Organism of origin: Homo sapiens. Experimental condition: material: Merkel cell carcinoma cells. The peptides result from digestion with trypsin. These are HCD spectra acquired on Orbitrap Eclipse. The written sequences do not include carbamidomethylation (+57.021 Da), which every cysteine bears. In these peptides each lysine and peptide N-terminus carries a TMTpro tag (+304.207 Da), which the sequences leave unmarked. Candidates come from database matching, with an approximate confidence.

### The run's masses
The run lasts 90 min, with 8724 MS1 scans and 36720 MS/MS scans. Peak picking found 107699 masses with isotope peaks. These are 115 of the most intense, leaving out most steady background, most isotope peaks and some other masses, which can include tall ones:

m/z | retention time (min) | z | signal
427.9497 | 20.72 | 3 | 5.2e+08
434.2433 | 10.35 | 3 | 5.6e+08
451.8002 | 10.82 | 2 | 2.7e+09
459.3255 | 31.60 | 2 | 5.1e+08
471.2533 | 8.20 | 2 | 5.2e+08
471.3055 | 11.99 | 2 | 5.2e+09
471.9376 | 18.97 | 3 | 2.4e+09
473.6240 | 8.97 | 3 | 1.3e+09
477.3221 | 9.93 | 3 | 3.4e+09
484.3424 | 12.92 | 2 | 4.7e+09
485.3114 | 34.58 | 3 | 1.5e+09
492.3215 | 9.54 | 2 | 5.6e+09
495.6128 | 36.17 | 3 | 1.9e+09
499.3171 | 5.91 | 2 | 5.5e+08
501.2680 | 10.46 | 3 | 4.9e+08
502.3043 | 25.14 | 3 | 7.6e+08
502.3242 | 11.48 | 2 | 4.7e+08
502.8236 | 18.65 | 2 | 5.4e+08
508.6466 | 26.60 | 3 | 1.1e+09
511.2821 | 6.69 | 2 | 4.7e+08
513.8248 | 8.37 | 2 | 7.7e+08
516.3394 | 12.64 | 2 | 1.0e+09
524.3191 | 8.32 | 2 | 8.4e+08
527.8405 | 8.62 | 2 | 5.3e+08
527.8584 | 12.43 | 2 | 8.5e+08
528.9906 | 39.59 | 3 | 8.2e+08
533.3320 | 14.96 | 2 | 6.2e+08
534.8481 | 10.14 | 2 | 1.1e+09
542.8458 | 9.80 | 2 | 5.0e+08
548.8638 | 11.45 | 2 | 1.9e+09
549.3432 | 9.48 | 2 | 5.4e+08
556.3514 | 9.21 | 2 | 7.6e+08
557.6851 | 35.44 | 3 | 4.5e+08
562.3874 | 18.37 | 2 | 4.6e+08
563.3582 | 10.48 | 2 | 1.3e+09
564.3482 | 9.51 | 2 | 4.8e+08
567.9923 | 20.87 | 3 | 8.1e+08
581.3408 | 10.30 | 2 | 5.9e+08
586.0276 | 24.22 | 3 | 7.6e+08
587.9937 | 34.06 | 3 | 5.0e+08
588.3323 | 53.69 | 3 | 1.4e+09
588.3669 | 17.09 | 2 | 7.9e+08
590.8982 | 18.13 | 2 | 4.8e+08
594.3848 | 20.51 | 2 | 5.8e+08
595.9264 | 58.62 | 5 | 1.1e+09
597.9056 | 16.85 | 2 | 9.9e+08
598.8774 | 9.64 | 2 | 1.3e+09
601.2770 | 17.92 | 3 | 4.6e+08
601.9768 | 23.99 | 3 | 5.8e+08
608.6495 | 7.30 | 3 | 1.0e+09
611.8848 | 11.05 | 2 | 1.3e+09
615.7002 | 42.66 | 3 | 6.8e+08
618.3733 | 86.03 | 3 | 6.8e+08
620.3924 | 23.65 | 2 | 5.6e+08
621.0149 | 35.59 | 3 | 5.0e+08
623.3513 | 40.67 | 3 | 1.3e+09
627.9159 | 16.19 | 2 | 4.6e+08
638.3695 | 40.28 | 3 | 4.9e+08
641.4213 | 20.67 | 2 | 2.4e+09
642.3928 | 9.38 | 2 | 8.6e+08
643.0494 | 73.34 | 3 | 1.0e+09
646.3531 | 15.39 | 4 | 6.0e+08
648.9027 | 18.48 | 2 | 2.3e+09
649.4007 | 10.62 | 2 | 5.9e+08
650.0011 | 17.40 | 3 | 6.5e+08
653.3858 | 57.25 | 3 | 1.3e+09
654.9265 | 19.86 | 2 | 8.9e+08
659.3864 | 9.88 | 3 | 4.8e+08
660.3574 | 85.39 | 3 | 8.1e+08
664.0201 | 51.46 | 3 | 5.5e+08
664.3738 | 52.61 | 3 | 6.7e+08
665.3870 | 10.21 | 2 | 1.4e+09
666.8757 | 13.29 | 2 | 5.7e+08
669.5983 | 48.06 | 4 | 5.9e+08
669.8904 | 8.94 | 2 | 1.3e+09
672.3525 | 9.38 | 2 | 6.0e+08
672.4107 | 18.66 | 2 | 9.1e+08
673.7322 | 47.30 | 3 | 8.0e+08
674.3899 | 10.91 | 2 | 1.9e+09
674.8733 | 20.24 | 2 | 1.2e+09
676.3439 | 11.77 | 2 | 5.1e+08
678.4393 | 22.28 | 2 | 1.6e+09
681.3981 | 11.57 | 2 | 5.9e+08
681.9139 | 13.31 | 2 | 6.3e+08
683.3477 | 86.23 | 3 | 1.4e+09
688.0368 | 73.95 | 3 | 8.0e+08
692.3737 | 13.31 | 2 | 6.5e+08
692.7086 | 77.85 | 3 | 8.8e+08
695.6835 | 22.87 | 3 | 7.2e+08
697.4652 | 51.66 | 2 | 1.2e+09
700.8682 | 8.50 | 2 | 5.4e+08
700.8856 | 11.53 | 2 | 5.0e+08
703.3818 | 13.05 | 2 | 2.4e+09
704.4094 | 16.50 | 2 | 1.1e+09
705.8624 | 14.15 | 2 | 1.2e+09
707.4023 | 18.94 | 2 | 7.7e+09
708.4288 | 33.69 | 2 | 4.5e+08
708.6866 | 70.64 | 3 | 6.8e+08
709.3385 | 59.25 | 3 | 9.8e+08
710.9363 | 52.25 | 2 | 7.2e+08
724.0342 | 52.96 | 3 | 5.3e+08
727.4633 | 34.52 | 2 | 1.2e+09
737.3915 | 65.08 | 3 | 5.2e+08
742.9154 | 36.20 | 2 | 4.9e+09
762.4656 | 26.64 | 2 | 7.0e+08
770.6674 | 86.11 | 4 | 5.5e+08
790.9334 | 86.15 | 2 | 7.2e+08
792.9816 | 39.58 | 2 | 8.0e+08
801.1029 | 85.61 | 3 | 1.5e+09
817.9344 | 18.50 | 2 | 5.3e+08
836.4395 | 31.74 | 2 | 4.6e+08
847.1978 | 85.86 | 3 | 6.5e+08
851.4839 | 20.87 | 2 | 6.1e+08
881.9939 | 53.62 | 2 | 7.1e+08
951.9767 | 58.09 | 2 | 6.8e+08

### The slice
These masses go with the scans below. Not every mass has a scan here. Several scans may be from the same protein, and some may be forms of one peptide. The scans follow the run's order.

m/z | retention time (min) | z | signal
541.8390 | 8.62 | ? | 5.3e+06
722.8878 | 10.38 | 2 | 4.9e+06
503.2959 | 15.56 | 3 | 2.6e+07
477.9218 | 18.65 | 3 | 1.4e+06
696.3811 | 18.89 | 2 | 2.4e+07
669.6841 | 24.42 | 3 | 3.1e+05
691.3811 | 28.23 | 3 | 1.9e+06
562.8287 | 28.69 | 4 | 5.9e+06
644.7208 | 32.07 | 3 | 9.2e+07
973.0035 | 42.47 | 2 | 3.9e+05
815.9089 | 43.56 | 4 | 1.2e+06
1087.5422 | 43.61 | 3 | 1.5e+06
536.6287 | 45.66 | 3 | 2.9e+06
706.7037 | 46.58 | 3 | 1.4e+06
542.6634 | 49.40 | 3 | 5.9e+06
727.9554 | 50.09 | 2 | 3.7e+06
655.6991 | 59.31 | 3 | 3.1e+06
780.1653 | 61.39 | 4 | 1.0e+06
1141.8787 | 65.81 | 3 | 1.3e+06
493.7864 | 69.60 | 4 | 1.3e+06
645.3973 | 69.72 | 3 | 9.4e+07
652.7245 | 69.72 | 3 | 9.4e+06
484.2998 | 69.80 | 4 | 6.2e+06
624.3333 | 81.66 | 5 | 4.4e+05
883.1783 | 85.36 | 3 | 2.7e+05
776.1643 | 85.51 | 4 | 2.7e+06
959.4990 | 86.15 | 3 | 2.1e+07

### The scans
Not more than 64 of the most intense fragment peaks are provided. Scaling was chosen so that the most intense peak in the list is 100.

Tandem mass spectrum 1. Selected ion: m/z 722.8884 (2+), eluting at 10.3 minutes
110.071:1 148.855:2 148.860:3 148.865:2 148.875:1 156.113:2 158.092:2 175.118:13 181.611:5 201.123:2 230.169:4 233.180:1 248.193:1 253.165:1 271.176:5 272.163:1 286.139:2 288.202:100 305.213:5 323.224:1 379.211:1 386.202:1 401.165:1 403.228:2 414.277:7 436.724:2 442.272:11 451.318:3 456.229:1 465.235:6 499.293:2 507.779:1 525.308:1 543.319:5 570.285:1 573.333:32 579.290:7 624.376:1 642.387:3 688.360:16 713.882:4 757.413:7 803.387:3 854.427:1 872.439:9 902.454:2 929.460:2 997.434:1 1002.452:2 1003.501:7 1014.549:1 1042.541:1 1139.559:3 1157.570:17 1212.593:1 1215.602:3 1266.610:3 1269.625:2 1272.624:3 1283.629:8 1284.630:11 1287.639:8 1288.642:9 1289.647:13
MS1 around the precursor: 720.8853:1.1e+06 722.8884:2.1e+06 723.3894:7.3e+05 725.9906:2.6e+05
What it could be: {"HTVDDGLDIR": "high"}
Annotated peaks:
- imm(H), 110.071
- y1-NH3, 158.092
- y1, 175.118
- internal TV, 201.123
- y2-NH3, 271.176
- internal DGL, 286.139
- y2, 288.202
- intact tag, 305.213
- y3-NH3, 386.202
- internal DDGL, 401.165
- y3, 403.228
- a1, 414.277
- b5++, 436.724
- b1, 442.272
- b6-H2O++, 456.229
- b6++, 465.235
- b2-H2O, 525.308
- b2, 543.319
- b8-H2O++, 570.285
- y5, 573.333
- b8++, 579.290
- b3-H2O, 624.376
- b3, 642.387
- y6, 688.360
- precursor-H2O++, 713.882
- b4, 757.413
- y7, 803.387
- b5-H2O, 854.427
- b5, 872.439
- y8, 902.454
- b6, 929.460
- y9, 1003.501
- a7, 1014.549
- b7, 1042.541
- b8-H2O, 1139.559
- b8, 1157.570

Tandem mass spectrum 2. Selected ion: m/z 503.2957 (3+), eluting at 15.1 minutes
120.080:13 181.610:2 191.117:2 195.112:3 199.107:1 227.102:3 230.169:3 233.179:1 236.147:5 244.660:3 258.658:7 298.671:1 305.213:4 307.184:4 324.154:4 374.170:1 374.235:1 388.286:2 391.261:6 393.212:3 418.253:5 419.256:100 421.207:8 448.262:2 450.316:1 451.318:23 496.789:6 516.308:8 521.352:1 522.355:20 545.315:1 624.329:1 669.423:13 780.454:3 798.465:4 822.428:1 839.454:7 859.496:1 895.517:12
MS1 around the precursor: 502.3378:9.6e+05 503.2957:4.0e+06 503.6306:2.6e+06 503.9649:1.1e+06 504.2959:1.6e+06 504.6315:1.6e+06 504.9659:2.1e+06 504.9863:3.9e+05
What it could be: {"NPPPEFAK": "high"}
Annotated peaks:
- imm(F), 120.080
- internal PP, 195.112
- internal PE-CO, 199.107
- internal PE, 227.102
- intact tag, 305.213
- internal PPE, 324.154
- internal PEF, 374.170
- a1, 391.261
- b1, 419.256
- internal PPPE, 421.207
- y5++, 448.262
- y1, 451.318
- y6++, 496.789
- b2, 516.308
- y2, 522.355
- y7++, 545.315
- y3, 669.423
- y4-H2O, 780.454
- y4, 798.465
- b5-NH3, 822.428
- b5, 839.454
- y5, 895.517

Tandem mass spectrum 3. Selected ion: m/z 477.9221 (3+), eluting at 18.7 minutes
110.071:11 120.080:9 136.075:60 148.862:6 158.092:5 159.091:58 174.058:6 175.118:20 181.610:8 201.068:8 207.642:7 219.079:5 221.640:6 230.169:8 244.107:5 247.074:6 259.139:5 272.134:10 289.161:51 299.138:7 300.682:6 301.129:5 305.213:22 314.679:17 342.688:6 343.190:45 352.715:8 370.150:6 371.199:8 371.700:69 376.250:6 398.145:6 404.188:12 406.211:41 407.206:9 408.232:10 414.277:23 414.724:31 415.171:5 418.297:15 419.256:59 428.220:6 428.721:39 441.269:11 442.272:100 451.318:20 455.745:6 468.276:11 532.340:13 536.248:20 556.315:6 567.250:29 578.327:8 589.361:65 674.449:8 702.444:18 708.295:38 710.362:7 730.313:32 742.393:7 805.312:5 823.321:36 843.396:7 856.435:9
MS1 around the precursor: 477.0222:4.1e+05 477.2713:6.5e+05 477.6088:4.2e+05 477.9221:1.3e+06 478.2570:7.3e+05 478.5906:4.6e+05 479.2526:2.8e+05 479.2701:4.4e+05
What it could be: {"NLGLYYDNR": "high"}
Annotated peaks:
- imm(Y), 136.075
- y1-NH3, 158.092
- y1, 175.118
- y2-NH3, 272.134
- y2, 289.161
- intact tag, 305.213
- y3, 404.188
- b1, 419.256
- b2, 532.340
- y4, 567.250
- b3, 589.361
- a4, 674.449
- b4, 702.444
- y5, 730.313
- y6, 843.396

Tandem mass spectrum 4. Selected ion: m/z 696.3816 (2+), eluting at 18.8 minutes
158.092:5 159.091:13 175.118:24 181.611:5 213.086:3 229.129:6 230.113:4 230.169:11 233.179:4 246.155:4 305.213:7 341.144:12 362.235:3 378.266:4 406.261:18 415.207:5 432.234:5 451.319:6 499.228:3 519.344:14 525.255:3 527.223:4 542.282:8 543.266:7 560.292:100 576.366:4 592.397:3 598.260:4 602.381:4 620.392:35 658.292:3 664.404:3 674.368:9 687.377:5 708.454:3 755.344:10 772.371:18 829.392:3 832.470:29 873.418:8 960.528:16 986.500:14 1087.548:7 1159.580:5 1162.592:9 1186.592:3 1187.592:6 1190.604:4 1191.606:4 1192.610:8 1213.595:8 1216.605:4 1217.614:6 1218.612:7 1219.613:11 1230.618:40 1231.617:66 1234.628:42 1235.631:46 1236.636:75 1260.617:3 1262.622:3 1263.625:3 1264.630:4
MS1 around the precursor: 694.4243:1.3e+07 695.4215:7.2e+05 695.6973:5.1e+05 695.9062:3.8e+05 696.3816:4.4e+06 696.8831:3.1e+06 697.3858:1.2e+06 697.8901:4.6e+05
What it could be: {"TLTPDQWAR": "high"}
Annotated peaks:
- y1-NH3, 158.092
- imm(W), 159.091
- y1, 175.118
- internal PD, 213.086
- y2-NH3, 229.129
- y2, 246.155
- intact tag, 305.213
- internal PDQ, 341.144
- a1, 378.266
- b1, 406.261
- y3-NH3, 415.207
- y3, 432.234
- b2, 519.344
- internal PDQW, 527.223
- y4-H2O, 542.282
- y4-NH3, 543.266
- y4, 560.292
- a3, 592.397
- internal PDQWA, 598.260
- b3-H2O, 602.381
- b3, 620.392
- y5-NH3, 658.292
- precursor-H2O++, 687.377
- y6-NH3, 755.344
- y6, 772.371
- b5, 832.470
- y7, 873.418
- b6, 960.528
- y8, 986.500

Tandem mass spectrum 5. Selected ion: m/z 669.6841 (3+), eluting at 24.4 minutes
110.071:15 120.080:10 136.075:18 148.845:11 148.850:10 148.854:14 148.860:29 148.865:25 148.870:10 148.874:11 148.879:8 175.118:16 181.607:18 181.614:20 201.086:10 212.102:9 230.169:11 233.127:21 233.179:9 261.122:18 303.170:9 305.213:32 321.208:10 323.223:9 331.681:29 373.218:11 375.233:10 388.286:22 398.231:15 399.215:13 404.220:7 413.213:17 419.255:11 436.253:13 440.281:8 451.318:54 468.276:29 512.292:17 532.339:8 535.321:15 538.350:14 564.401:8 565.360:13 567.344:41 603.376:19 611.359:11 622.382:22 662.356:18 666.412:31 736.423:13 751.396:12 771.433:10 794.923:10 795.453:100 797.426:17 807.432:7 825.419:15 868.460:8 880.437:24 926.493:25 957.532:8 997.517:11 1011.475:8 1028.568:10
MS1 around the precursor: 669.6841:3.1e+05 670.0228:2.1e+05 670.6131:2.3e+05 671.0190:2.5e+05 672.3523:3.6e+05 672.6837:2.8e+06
What it could be: {"YVVEMAEGSNGNK picked at isotope +1": "medium", "YVVEMAEGSN(+0.98)GNK": "very low"}
Either deamidation, or the instrument picked a heavier isotope.
Annotated peaks for the first candidate:
- imm(Y), 136.075
- intact tag, 305.213
- a1, 440.281
- y1, 451.318
- b1, 468.276
- y2, 565.360
- b2, 567.344
- y3, 622.382
- b3, 666.412
- y4, 736.423
- b4, 795.453
- b5, 926.493

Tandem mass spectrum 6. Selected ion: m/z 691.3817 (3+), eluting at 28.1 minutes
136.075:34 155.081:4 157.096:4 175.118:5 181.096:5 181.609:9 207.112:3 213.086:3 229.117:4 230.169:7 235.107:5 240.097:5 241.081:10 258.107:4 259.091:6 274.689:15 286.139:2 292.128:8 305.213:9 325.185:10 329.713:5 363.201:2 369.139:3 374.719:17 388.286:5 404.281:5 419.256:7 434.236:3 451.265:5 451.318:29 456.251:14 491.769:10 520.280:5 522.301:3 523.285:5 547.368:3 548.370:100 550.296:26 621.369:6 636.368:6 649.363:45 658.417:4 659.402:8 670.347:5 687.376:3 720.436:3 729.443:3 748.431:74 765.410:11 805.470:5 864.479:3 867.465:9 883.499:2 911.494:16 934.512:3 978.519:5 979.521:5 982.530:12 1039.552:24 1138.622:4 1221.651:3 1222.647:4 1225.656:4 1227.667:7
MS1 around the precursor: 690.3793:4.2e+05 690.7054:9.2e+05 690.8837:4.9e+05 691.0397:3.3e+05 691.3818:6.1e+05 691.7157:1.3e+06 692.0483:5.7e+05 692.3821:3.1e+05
What it could be: {"NMVVYAGVEEQPK": "high"}
Annotated peaks:
- imm(Y), 136.075
- internal GV, 157.096
- internal YA-CO, 207.112
- internal VE, 229.117
- internal YA, 235.107
- internal EQ-H2O, 240.097
- internal EE-H2O, 241.081
- internal EQ, 258.107
- internal EE, 259.091
- y2++, 274.689
- internal GVE, 286.139
- internal YAG, 292.128
- intact tag, 305.213
- b1, 419.256
- y1, 451.318
- a2, 522.301
- y2, 548.370
- b2, 550.296
- a3, 621.369
- b3, 649.363
- y3-H2O, 658.417
- y3-NH3, 659.402
- a4, 720.436
- b4, 748.431
- y4, 805.470
- a5, 883.499
- b5, 911.494
- y5, 934.512
- b6, 982.530
- b7, 1039.552
- b8, 1138.622

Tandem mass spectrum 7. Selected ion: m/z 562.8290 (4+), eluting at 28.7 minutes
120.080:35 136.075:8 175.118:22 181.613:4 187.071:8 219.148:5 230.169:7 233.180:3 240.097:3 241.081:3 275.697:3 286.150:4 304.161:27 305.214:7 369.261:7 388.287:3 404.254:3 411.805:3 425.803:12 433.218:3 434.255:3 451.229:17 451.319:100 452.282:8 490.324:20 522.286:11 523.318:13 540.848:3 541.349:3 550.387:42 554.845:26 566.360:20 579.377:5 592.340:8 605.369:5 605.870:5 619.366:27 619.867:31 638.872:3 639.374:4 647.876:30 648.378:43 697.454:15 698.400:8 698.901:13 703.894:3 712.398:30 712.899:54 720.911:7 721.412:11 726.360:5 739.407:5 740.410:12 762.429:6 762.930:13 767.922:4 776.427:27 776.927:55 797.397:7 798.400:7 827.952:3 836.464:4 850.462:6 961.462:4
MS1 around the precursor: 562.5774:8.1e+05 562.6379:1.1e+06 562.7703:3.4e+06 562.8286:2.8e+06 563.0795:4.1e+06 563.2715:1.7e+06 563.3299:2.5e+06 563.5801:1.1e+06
What it could be: {"KLEEEGEQFVK": "high"}
Annotated peaks:
- imm(F), 120.080
- internal EG, 187.071
- y2++, 275.697
- intact tag, 305.214
- b1++, 369.261
- b2++, 425.803
- y1, 451.319
- b3++, 490.324
- y2, 550.387
- b4++, 554.845
- b5++, 619.366
- b5++ M+1, 619.867
- b6-H2O++, 638.872
- b6-H2O++ M+1, 639.374
- b6++, 647.876
- b6++ M+1, 648.378
- y3, 697.454
- b7++, 712.398
- b8++, 776.427

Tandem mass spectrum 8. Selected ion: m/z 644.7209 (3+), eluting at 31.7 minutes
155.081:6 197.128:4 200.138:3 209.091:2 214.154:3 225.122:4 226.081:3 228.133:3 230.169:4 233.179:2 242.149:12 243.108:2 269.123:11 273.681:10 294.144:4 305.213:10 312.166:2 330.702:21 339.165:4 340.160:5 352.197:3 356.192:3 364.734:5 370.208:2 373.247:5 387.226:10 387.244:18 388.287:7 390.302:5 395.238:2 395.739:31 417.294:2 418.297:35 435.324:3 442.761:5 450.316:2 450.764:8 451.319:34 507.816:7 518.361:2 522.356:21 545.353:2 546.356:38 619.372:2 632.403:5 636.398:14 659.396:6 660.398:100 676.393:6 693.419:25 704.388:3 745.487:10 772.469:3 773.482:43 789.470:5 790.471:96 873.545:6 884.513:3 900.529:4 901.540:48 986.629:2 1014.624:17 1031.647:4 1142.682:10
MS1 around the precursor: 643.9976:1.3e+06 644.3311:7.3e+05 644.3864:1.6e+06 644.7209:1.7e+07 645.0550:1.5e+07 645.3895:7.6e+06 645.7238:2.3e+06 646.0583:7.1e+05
What it could be: {"LQNLQLQPGNAK": "high"}
Annotated peaks:
- internal PG, 155.081
- internal NL-CO, 200.138
- internal LQ-CO, 214.154
- internal NL, 228.133
- internal LQ, 242.149
- internal QN, 243.108
- internal PGN, 269.123
- intact tag, 305.213
- internal PGNA, 340.160
- internal QNL, 356.192
- internal QLQ, 370.208
- y5-NH3++, 387.226
- a1, 390.302
- y5++, 395.739
- b1, 418.297
- y1, 451.319
- a2, 518.361
- y2, 522.356
- b2, 546.356
- y3-NH3, 619.372
- a3, 632.403
- y3, 636.398
- b3, 660.398
- y4-NH3, 676.393
- y4, 693.419
- a4, 745.487
- b4, 773.482
- y5, 790.471
- a5, 873.545
- b5-NH3, 884.513
- b5, 901.540
- a6, 986.629
- b6, 1014.624
- b7, 1142.682

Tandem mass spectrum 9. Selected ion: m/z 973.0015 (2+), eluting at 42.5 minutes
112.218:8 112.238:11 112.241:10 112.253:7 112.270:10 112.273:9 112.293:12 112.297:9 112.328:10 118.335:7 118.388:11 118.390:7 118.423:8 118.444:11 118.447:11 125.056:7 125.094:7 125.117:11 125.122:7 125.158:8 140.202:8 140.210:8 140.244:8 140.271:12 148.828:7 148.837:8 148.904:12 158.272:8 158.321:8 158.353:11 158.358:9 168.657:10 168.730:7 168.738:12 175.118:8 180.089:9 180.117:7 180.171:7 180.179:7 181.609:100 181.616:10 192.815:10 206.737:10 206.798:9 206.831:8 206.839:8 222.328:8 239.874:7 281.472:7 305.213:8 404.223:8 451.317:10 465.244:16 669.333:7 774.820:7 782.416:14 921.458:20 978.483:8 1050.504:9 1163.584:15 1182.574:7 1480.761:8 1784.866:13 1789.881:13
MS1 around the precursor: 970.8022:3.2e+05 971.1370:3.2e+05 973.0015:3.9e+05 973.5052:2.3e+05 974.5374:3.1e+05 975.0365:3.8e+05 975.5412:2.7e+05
What it could be: {"CFGLIESSTLEQTR": "high"}
Annotated peaks:
- y1, 175.118
- intact tag, 305.213
- y3, 404.223
- b1, 465.244
- b3, 669.333
- b4, 782.416
- y8, 921.458
- y9, 1050.504
- y10, 1163.584
- y13, 1480.761

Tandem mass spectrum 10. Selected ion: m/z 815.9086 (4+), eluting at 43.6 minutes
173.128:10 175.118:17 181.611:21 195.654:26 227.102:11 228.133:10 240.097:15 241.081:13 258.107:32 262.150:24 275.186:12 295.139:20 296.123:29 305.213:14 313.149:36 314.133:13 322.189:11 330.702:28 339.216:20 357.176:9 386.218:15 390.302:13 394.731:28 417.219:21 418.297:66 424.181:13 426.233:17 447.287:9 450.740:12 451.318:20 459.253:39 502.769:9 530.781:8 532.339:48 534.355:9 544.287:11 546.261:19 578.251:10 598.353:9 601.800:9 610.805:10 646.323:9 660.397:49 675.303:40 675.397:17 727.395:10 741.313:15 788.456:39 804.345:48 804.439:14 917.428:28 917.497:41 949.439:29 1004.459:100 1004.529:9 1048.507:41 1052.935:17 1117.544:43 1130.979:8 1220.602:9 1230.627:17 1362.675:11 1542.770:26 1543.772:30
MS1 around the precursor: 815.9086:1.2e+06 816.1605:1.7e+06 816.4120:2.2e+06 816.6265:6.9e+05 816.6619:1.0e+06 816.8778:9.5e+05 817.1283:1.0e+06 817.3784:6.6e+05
What it could be: {"INQQESTDAAVQEPSQLISLEEENQR": "high"}
Annotated peaks:
- y1, 175.118
- internal EP, 227.102
- internal VQ, 228.133
- internal QE-H2O, 240.097
- internal QE, 258.107
- internal PSQ-H2O, 295.139
- internal EPS-H2O, 296.123
- intact tag, 305.213
- internal PSQ, 313.149
- internal EPS, 314.133
- internal VQE, 357.176
- a1, 390.302
- y3, 417.219
- b1, 418.297
- internal PSQL, 426.233
- b2, 532.339
- y4, 546.261
- b3, 660.397
- y5, 675.303
- b4, 788.456
- y6, 804.345
- y7, 917.428
- b5, 917.497
- y8, 1004.459
- b6, 1004.529
- y9, 1117.544
- b8, 1220.602
- y10, 1230.627
- b10, 1362.675
- y13, 1542.770
- y13 M+1, 1543.772

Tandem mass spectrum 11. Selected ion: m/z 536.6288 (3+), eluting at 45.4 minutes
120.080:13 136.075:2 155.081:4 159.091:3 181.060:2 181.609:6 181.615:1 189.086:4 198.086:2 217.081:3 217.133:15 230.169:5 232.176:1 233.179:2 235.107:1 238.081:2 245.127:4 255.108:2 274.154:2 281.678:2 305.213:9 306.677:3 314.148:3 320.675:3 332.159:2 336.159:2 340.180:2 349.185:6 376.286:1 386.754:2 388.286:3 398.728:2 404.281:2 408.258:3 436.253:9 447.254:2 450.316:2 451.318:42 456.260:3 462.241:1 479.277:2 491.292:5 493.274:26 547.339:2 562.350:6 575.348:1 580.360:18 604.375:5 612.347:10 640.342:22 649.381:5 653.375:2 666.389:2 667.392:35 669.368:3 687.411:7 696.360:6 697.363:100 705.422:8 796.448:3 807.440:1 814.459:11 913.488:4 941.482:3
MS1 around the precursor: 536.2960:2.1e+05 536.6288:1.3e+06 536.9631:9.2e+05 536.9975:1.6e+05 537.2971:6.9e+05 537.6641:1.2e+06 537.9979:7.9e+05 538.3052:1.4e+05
What it could be: {"MGFGPFSEK": "high"}
Annotated peaks:
- imm(F), 120.080
- internal GP, 155.081
- internal SE-CO, 189.086
- internal SE, 217.081
- internal PF-CO, 217.133
- internal FS, 235.107
- internal PF, 245.127
- y2-H2O++, 281.678
- intact tag, 305.213
- internal PFS-H2O, 314.148
- internal PFS, 332.159
- y4-H2O++, 398.728
- a1, 408.258
- b1, 436.253
- y5-H2O++, 447.254
- y1, 451.318
- y5++, 456.260
- b2, 493.274
- y2-H2O, 562.350
- y2, 580.360
- a3, 612.347
- b3, 640.342
- y3-H2O, 649.381
- y3, 667.392
- a4, 669.368
- b4, 697.363
- y4-H2O, 796.448
- y4, 814.459
- a6, 913.488
- b6, 941.482

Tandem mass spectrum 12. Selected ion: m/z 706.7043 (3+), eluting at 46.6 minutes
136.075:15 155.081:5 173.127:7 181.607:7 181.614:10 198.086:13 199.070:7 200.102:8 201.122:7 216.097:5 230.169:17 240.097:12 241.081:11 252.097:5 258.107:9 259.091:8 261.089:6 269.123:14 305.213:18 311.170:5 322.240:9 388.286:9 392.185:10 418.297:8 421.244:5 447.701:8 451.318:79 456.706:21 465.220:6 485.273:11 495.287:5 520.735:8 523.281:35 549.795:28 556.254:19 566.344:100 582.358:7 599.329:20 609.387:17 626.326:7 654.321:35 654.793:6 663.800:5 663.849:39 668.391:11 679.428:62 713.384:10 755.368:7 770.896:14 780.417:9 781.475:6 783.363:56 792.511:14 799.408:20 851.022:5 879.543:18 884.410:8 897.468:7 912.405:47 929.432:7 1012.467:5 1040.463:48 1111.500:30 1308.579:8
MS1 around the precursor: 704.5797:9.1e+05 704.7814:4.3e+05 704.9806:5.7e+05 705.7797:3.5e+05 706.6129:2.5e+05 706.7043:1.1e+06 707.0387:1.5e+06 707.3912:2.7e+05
What it could be: {"W(+31.99)MEEQAQSLIDK": "fairly high"}
Annotated peaks:
- internal SL-CO, 173.127
- internal QS-H2O, 198.086
- internal QA, 200.102
- internal SL, 201.122
- internal QS, 216.097
- internal EQ-H2O, 240.097
- internal EE-H2O, 241.081
- internal EQ, 258.107
- internal EE, 259.091
- internal ME, 261.089
- intact tag, 305.213
- y1, 451.318
- a1, 495.287
- b1, 523.281
- y2, 566.344
- a2, 626.326
- b2, 654.321
- y3, 679.428
- a3, 755.368
- b3, 783.363
- y4, 792.511
- y5, 879.543
- a4, 884.410
- b4, 912.405
- a5, 1012.467
- b5, 1040.463
- b6, 1111.500
- b8-H2O, 1308.579

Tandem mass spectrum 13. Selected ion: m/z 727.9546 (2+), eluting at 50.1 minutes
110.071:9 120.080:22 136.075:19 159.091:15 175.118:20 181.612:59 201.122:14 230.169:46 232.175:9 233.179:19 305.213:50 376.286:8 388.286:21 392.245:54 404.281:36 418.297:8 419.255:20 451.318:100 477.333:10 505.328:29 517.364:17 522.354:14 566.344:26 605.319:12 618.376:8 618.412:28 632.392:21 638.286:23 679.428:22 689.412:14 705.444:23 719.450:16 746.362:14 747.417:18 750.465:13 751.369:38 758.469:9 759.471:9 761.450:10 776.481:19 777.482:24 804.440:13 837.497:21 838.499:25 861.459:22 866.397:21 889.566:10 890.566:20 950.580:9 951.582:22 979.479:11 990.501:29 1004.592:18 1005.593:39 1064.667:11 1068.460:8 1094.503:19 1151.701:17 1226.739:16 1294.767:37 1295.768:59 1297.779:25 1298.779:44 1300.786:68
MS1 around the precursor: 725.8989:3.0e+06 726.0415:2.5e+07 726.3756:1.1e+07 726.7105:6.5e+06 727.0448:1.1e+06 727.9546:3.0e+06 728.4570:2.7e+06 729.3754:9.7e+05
What it could be: {"SILSALDK": "high"}
Annotated peaks:
- intact tag, 305.213
- b1, 392.245
- y5++, 419.255
- y1, 451.318
- a2, 477.333
- b2, 505.328
- y2, 566.344
- b3, 618.412
- y3, 679.428
- b4, 705.444
- y4, 750.465
- b5-H2O, 758.469
- b5, 776.481
- y5, 837.497
- b6, 889.566
- y6, 950.580
- b7, 1004.592

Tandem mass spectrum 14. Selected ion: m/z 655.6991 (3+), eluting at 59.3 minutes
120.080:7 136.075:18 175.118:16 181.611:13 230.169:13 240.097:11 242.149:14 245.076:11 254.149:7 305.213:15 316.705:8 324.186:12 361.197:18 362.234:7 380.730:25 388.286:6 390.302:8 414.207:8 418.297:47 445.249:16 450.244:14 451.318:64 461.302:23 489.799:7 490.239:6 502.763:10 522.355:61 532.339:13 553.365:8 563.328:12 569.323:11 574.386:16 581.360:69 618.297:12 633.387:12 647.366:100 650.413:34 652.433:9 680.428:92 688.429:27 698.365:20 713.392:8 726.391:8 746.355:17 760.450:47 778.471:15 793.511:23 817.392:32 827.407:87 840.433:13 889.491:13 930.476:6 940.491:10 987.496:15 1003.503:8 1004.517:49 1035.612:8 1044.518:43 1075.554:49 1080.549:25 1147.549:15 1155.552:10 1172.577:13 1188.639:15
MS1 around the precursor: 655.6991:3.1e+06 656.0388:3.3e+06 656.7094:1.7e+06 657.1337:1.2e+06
What it could be: {"LYVLQGGLAQQEWR": "high"}
Annotated peaks:
- imm(Y), 136.075
- y1, 175.118
- internal GLA, 242.149
- intact tag, 305.213
- y2, 361.197
- a1, 390.302
- b1, 418.297
- y3, 490.239
- a2, 553.365
- b2, 581.360
- y4, 618.297
- a3, 652.433
- b3, 680.428
- y5, 746.355
- b4, 793.511
- y6, 817.392
- y7, 930.476
- y8, 987.496
- b7, 1035.612
- y9, 1044.518
- y10-NH3, 1155.552
- y10, 1172.577
Probably mixed in: LNDLEDALQQAK, 3+, precursor 656.04. Ions: y1 451.318, y2 522.355, b2 532.339, b3 647.366, y3 650.413, b4 760.450, y4 778.471, b5 889.491, b6 1004.517, b7 1075.554, b8 1188.639

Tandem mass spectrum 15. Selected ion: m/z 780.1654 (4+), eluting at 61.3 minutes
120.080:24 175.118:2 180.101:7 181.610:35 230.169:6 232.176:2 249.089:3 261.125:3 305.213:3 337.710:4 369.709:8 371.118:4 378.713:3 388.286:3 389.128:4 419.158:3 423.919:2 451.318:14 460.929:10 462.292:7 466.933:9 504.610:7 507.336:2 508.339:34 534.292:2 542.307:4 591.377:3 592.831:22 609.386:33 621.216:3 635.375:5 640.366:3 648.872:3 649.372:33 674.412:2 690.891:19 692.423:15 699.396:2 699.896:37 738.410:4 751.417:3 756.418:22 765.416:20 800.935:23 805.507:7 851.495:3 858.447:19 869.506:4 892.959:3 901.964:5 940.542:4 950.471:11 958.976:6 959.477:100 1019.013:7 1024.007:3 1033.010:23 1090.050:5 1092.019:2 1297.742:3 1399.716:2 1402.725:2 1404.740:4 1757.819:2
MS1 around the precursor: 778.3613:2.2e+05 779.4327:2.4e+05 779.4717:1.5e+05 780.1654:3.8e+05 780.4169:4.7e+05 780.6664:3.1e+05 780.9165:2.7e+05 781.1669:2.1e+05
What it could be: {"KADCTITMADSDFLALM(+15.99)TGK": "high"}
Annotated peaks:
- imm(F), 120.080
- internal M(+15.99)T, 249.089
- internal LM(+15.99), 261.125
- intact tag, 305.213
- y4-H2O++, 369.709
- y4++, 378.713
- internal ADSD, 389.128
- internal TMAD, 419.158
- y1, 451.318
- b3++, 462.292
- y2, 508.339
- b4++, 542.307
- y3-H2O, 591.377
- b5++, 592.831
- y3, 609.386
- b6-H2O++, 640.366
- b6++, 649.372
- b7-H2O++, 690.891
- y4-CH4SO, 692.423
- b7++, 699.896
- y4-H2O, 738.410
- y4, 756.418
- b8++, 765.416
- b9++, 800.935
- y5-CH4SO, 805.507
- y5-H2O, 851.495
- b10++, 858.447
- y5, 869.506
- b11-H2O++, 892.959
- b11++, 901.964
- y6, 940.542
- b12-H2O++, 950.471
- y15-NH3++, 958.976
- b12++, 959.477
- b13-H2O++, 1024.007
- b13++, 1033.010
- b6, 1297.742

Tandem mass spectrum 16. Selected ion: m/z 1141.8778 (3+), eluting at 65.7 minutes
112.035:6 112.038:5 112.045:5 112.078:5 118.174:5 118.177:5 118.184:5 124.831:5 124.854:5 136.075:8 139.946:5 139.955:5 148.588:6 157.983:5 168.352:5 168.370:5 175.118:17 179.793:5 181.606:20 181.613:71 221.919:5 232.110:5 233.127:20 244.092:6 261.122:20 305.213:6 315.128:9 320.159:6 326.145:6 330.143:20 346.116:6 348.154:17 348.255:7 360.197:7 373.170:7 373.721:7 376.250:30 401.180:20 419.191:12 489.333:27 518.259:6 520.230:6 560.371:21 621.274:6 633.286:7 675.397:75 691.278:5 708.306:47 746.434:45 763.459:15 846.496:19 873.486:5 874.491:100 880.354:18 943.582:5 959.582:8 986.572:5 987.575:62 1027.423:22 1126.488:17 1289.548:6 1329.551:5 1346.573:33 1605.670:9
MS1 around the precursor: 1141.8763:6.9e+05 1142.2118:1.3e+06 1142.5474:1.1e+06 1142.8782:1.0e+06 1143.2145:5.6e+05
What it could be: {"ALADAQIPYSAVDQACVGYVFGDSTCGQR": "high"}
Annotated peaks:
- imm(Y), 136.075
- y1, 175.118
- internal PY-CO, 233.127
- internal DQ, 244.092
- internal PY, 261.122
- intact tag, 305.213
- internal DAQ, 315.128
- internal VGY, 320.159
- internal PYS-H2O, 330.143
- internal CGQ, 346.116
- internal PYS, 348.154
- a1, 348.255
- y3, 360.197
- internal SAVD, 373.170
- b1, 376.250
- internal PYSA, 419.191
- b2, 489.333
- internal PYSAV, 518.259
- y4, 520.230
- b3, 560.371
- y5, 621.274
- internal PYSAVD, 633.286
- b4, 675.397
- y6-NH3, 691.278
- y6, 708.306
- b5, 746.434
- a6, 846.496
- b6, 874.491
- y8, 880.354
- a7, 959.582
- b7, 987.575
- y9, 1027.423
- y10, 1126.488
- y11, 1289.548
- y12-NH3, 1329.551
- y12, 1346.573
- y14, 1605.670

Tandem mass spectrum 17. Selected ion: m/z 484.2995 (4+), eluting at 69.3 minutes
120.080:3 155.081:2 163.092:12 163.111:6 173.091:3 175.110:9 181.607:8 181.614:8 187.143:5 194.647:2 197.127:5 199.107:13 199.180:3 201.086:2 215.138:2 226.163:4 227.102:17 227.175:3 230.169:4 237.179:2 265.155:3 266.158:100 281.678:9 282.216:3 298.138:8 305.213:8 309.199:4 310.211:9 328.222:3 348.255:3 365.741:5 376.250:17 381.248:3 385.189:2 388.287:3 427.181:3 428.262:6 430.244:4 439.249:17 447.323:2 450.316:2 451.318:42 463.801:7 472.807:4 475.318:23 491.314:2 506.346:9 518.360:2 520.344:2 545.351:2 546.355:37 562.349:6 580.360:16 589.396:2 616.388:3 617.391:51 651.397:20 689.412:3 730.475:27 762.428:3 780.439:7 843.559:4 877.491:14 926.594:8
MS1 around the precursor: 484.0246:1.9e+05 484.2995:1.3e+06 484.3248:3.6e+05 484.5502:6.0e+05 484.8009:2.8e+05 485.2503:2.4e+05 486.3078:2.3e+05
What it could be: {"AVAALLTIPEAEK": "high"}
Annotated peaks:
- internal EA-CO, 173.091
- internal LT-CO, 187.143
- internal LT-H2O, 197.127
- internal PE-CO, 199.107
- internal LL-CO, 199.180
- internal EA, 201.086
- internal LT, 215.138
- y1++, 226.163
- internal PE, 227.102
- internal LL, 227.175
- y2-H2O++, 281.678
- internal PEA, 298.138
- intact tag, 305.213
- internal LLT-H2O, 310.211
- internal LLT, 328.222
- a1, 348.255
- b1, 376.250
- internal PEAE, 427.181
- y5-H2O++, 430.244
- y5++, 439.249
- a2, 447.323
- y1, 451.318
- b2, 475.318
- a3, 518.360
- b3, 546.355
- y2-H2O, 562.349
- y2, 580.360
- a4, 589.396
- b4, 617.391
- y3, 651.397
- b5, 730.475
- y4-H2O, 762.428
- y4, 780.439
- b6, 843.559
- y5, 877.491
- b7-H2O, 926.594

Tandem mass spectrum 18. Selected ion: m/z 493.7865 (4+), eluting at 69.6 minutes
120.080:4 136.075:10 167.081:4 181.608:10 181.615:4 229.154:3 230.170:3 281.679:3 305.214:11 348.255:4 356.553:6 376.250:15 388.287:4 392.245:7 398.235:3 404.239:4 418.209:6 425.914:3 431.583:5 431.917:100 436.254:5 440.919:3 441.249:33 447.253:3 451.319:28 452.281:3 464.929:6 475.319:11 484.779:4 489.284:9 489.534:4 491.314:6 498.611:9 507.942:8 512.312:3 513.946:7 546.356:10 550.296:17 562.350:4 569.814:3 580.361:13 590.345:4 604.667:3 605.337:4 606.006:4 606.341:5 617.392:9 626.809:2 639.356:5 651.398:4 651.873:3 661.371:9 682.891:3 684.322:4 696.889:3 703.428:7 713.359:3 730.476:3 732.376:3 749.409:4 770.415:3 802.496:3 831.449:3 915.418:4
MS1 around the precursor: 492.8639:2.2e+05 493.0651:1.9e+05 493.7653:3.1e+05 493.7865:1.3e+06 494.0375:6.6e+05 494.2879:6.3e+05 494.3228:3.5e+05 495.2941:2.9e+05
Compared with scan 17, the neutral mass is about 37.95 Da heavier. The peaks in common include scan 17's b1, b2, b3, b4, b5, y1, y2 and y3.
What it could be: {"AVAALLTIPEAEK plus a calcium ion in place of two protons (+37.947 Da), site not determined": "fairly high"}
Annotated peaks:
- y2-H2O++, 281.679
- intact tag, 305.214
- a1, 348.255
- b1, 376.250
- y1, 451.319
- b2, 475.319
- precursor-H2O++++, 489.284
- precursor-NH3++++, 489.534
- b3, 546.356
- y2-H2O, 562.350
- y2, 580.361
- b4, 617.392
- y3, 651.398
- b5, 730.476
- y11++, 749.409

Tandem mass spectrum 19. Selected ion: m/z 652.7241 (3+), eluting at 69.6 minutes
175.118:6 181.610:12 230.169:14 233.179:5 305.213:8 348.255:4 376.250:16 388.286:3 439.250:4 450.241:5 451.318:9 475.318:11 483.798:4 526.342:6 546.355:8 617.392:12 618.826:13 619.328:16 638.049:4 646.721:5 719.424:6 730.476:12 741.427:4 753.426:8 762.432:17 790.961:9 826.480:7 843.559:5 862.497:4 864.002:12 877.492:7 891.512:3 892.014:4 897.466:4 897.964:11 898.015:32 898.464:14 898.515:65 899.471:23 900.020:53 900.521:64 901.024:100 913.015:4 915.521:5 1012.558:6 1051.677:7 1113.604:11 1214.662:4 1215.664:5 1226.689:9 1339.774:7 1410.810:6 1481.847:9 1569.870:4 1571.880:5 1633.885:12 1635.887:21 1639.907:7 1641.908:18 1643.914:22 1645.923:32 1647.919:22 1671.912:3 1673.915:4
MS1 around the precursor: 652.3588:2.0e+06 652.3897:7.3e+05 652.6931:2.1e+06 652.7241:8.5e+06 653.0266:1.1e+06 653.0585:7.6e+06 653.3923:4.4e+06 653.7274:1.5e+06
Against scan 17, this peptide measures about 21.98 Da heavier. Recurring here: that scan's b1, b2, b3, b4, b5, b6 and y1. Shifted by that mass, divided by the ion's charge: that scan's y5 to 899.471, y5++ to 450.241.
What it could be: {"AVAALLTIPEAEK, carrying a sodium ion in place of a proton (+21.982 Da) at an undetermined site": "fairly high"}
Annotated peaks:
- intact tag, 305.213
- a1, 348.255
- b1, 376.250
- y5++, 450.241
- y1, 451.318
- b2, 475.318
- b3, 546.355
- b4, 617.392
- precursor-H2O+++, 646.721
- b5, 730.476
- y11++, 741.427
- y12++, 790.961
- b6, 843.559
- y5, 899.471
- y6, 1012.558
- y7, 1113.604
- y8, 1226.689
- y9, 1339.774
- y10, 1410.810
- y11, 1481.847

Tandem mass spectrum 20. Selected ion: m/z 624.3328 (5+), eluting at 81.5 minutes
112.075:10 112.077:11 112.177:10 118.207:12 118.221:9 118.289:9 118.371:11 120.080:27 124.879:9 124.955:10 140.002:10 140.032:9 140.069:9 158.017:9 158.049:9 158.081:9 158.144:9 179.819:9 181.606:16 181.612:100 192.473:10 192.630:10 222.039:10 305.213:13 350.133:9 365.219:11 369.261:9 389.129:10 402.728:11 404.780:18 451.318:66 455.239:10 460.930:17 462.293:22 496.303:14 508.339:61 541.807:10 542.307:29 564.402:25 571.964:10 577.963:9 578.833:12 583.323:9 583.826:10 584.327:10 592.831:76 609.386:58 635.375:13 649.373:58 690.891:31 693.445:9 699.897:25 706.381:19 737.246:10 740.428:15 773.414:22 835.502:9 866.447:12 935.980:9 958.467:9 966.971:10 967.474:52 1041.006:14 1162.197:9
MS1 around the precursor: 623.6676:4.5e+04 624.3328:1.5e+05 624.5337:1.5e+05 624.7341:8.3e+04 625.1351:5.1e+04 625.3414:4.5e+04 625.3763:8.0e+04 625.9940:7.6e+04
Same neutral mass as scan 15, at another charge, but 20 min later. A modification may sit on another residue here, which would move the fragments between the two sites. Shared peaks include scan 15's b3++, b4++, b5++, b6++, b7++, y1, y2 and y3.
What it could be: {"KADCTITM(+15.99)ADSDFLALMTGK": "high"}
Annotated peaks:
- imm(F), 120.080
- intact tag, 305.213
- internal SDF, 350.133
- b1++, 369.261
- internal ADSD, 389.129
- b2++, 404.780
- y1, 451.318
- b3++, 462.293
- y2, 508.339
- b4++, 542.307
- b5-H2O++, 583.826
- b5-H2O++ M+1, 584.327
- b5++, 592.831
- y3, 609.386
- b6++, 649.373
- b7-H2O++, 690.891
- b7++, 699.897
- y4, 740.428
- b8++, 773.414
- y5-H2O, 835.502
- b10++, 866.447
- b12-H2O++, 958.467
- b12++, 967.474
- b13++, 1041.006

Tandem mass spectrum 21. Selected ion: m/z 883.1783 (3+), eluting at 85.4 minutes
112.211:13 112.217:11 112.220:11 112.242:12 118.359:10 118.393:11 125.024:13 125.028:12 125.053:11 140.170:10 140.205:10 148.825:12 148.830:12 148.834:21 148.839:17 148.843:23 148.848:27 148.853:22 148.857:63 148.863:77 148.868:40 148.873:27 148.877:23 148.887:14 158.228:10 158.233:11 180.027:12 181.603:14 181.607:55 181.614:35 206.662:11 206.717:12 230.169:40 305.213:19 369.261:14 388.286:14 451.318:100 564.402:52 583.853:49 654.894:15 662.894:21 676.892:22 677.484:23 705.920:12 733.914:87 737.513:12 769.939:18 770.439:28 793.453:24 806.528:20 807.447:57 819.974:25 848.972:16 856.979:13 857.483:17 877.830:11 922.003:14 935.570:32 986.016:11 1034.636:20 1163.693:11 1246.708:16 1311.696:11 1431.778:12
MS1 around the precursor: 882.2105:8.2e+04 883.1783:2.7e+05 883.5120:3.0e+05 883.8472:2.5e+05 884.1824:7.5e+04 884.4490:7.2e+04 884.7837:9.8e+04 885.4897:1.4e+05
What it could be: {"KVESNWNFVEELLK": "high"}
Annotated peaks:
- intact tag, 305.213
- b1++, 369.261
- y1, 451.318
- y2, 564.402
- b5++, 583.853
- b6++, 676.892
- y3, 677.484
- b7++, 733.914
- b1, 737.513
- y4, 806.528
- b8++, 807.447
- b9++, 856.979
- b9++ M+1, 857.483
- y5, 935.570
- b11++, 986.016
- y6, 1034.636
- y7-H2O, 1163.693

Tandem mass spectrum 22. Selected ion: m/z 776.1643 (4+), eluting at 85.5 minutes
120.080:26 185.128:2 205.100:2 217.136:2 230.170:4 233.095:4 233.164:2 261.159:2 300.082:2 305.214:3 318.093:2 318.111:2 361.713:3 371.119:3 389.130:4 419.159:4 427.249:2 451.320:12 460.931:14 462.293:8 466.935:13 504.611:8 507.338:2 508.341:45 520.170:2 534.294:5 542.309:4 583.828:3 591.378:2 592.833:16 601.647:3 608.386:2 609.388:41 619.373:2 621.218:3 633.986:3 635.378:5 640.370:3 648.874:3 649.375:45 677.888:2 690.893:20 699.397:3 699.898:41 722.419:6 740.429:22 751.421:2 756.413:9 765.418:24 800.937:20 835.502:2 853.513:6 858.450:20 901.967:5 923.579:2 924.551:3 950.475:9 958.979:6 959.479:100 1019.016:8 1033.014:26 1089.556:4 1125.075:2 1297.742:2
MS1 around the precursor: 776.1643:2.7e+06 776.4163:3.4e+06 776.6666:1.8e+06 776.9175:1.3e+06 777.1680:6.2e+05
Compared with scan 20, the neutral mass is about 16.00 Da lighter. Shared peaks include scan 20's b4++, b5++, b6++, b7++, y1, y2, y3 and y4. Shifted by that mass, divided by the ion's charge: that scan's b8++ to 765.418, b10++ to 858.450, b12++ to 959.479, b13++ to 1033.014.
What it could be: {"KADCTITMADSDFLALMTGK": "high"}
Annotated peaks:
- imm(F), 120.080
- internal LA, 185.128
- internal TM-CO, 205.100
- internal TM, 233.095
- internal FL-CO, 233.164
- internal FL, 261.159
- internal DSD-H2O, 300.082
- intact tag, 305.214
- internal DSD, 318.093
- internal MAD, 318.111
- y4-H2O++, 361.713
- internal ADSD, 389.130
- internal TMAD, 419.159
- y1, 451.320
- b3++, 462.293
- y2, 508.341
- b4++, 542.309
- b5-H2O++, 583.828
- y3-H2O, 591.378
- b5++, 592.833
- y3, 609.388
- b6-H2O++, 640.370
- b6++, 649.375
- b7-H2O++, 690.893
- b7++, 699.898
- y4-H2O, 722.419
- y4, 740.429
- b8-H2O++, 756.413
- b8++, 765.418
- b9++, 800.937
- y5-H2O, 835.502
- y5, 853.513
- b10++, 858.450
- b11++, 901.967
- b3, 923.579
- y6, 924.551
- b12-H2O++, 950.475
- b12++, 959.479
- b13++, 1033.014
- b14++, 1089.556
- b15++, 1125.075
- b6, 1297.742

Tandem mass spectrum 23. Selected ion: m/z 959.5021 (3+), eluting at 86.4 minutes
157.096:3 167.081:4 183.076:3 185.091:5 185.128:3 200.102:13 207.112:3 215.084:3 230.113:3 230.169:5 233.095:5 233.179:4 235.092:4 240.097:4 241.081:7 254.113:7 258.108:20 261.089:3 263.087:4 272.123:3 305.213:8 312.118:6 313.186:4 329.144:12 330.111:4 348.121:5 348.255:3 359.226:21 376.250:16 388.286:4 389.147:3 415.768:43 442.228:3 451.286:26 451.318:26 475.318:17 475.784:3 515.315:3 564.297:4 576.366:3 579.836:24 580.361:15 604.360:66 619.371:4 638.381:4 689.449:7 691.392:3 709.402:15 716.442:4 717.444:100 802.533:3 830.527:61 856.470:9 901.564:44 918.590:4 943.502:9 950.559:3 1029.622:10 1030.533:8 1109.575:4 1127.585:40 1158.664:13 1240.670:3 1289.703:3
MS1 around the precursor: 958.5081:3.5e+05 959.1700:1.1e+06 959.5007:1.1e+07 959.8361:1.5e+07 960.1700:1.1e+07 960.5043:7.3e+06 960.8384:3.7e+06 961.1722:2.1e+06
What it could be: {"AVEILAQEMMTDLPSSFEEK": "high"}
Annotated peaks:
- internal PS-CO, 157.096
- internal PS-H2O, 167.081
- internal PS, 185.091
- internal LA, 185.128
- internal AQ, 200.102
- internal MT-H2O, 215.084
- internal QE-CO, 230.113
- internal MT, 233.095
- internal MM-CO, 235.092
- internal QE-H2O, 240.097
- internal PSS-H2O, 254.113
- internal QE, 258.108
- internal EM, 261.089
- internal MM, 263.087
- internal PSS, 272.123
- intact tag, 305.213
- internal LAQ, 313.186
- internal AQE, 329.144
- internal MTD-H2O, 330.111
- internal MTD, 348.121
- a1, 348.255
- b1, 376.250
- internal QEM, 389.147
- internal LAQE, 442.228
- y1, 451.318
- b2, 475.318
- y7++, 564.297
- a3, 576.366
- y2, 580.361
- b3, 604.360
- a4, 689.449
- y3-H2O, 691.392
- y3, 709.402
- b4, 717.444
- a5, 802.533
- b5, 830.527
- y4, 856.470
- b6, 901.564
- y5, 943.502
- b7, 1029.622
- y6, 1030.533
- y7-H2O, 1109.575
- y7, 1127.585
- b8, 1158.664
- y8, 1240.670
- b9, 1289.703

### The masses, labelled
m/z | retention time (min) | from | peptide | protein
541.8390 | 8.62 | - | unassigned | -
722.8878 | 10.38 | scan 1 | HTVDDGLDIR | CAND1
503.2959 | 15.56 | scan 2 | NPPPEFAK | KPNA6
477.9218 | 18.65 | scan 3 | NLGLYYDNR | UBE3A
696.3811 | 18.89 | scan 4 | TLTPDQWAR | BOLA2
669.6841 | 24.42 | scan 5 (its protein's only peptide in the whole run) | YVVEMAEGSNGNK picked at isotope +1 (uncertain) | FNDC3A (rests on one peptide)
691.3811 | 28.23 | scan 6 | NMVVYAGVEEQPK | PSME4
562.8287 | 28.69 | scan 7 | KLEEEGEQFVK | SCP2
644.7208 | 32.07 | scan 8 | LQNLQLQPGNAK | SCP2
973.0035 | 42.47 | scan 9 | CFGLIESSTLEQTR | PSME4
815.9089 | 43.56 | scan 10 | INQQESTDAAVQEPSQLISLEEENQR | ICA1
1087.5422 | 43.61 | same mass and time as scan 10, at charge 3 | INQQESTDAAVQEPSQLISLEEENQR | ICA1
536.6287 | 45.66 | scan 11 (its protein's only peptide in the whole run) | MGFGPFSEK | FNDC3A (rests on one peptide)
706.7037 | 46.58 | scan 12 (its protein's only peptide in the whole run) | W(+31.99)MEEQAQSLIDK | SNRPC (rests on one peptide)
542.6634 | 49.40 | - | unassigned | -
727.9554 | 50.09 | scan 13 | SILSALDK | ICA1
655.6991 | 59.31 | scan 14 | LYVLQGGLAQQEWR | PSME4
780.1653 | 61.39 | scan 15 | KADCTITMADSDFLALM(+15.99)TGK | SCP2
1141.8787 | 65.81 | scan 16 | ALADAQIPYSAVDQACVGYVFGDSTCGQR | SCP2
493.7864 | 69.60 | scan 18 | AVAALLTIPEAEK with a calcium ion in place of two protons (+37.947 Da); the site is not settled | CAND1
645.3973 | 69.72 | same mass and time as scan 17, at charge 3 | AVAALLTIPEAEK | CAND1
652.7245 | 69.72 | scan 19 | AVAALLTIPEAEK with a sodium ion in place of a proton (+21.982 Da); the site is not settled | CAND1
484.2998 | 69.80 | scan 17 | AVAALLTIPEAEK | CAND1
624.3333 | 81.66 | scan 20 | KADCTITM(+15.99)ADSDFLALMTGK | SCP2
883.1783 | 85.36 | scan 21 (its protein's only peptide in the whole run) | KVESNWNFVEELLK | MMS22L (rests on one peptide)
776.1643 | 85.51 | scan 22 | KADCTITMADSDFLALMTGK | SCP2
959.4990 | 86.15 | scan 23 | AVEILAQEMMTDLPSSFEEK | SCP2

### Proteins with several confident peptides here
- Scans 1, 17, 18 and 19: 2 peptides of Cullin-associated NEDD8-dissociated protein 1 (CAND1, Q86VP6). These scans cover residues 1073-1082 and 1179-1191 of its 1230 residues.
- Scans 5 and 11: 2 peptides of Fibronectin type-III domain-containing protein 3A (FNDC3A, Q9Y2H6). These scans cover residues 599-611 and 741-749 of its 1198 residues.
- Scans 6, 9 and 14: 3 peptides of Proteasome activator complex subunit 4 (PSME4, Q14997). These scans cover residues 554-567, 1282-1294 and 1465-1478 of its 1843 residues.
- Scans 7, 8, 15, 16, 20, 22 and 23: 5 peptides of Sterol carrier protein 2 (SCP2, P22307). These scans cover residues 46-74, 251-270, 443-453, 492-511 and 535-546 of its 547 residues.
- Scans 10 and 13: 2 peptides of Islet cell autoantigen 1 (ICA1, Q05084). These scans cover residues 286-311 and 324-331 of its 483 residues.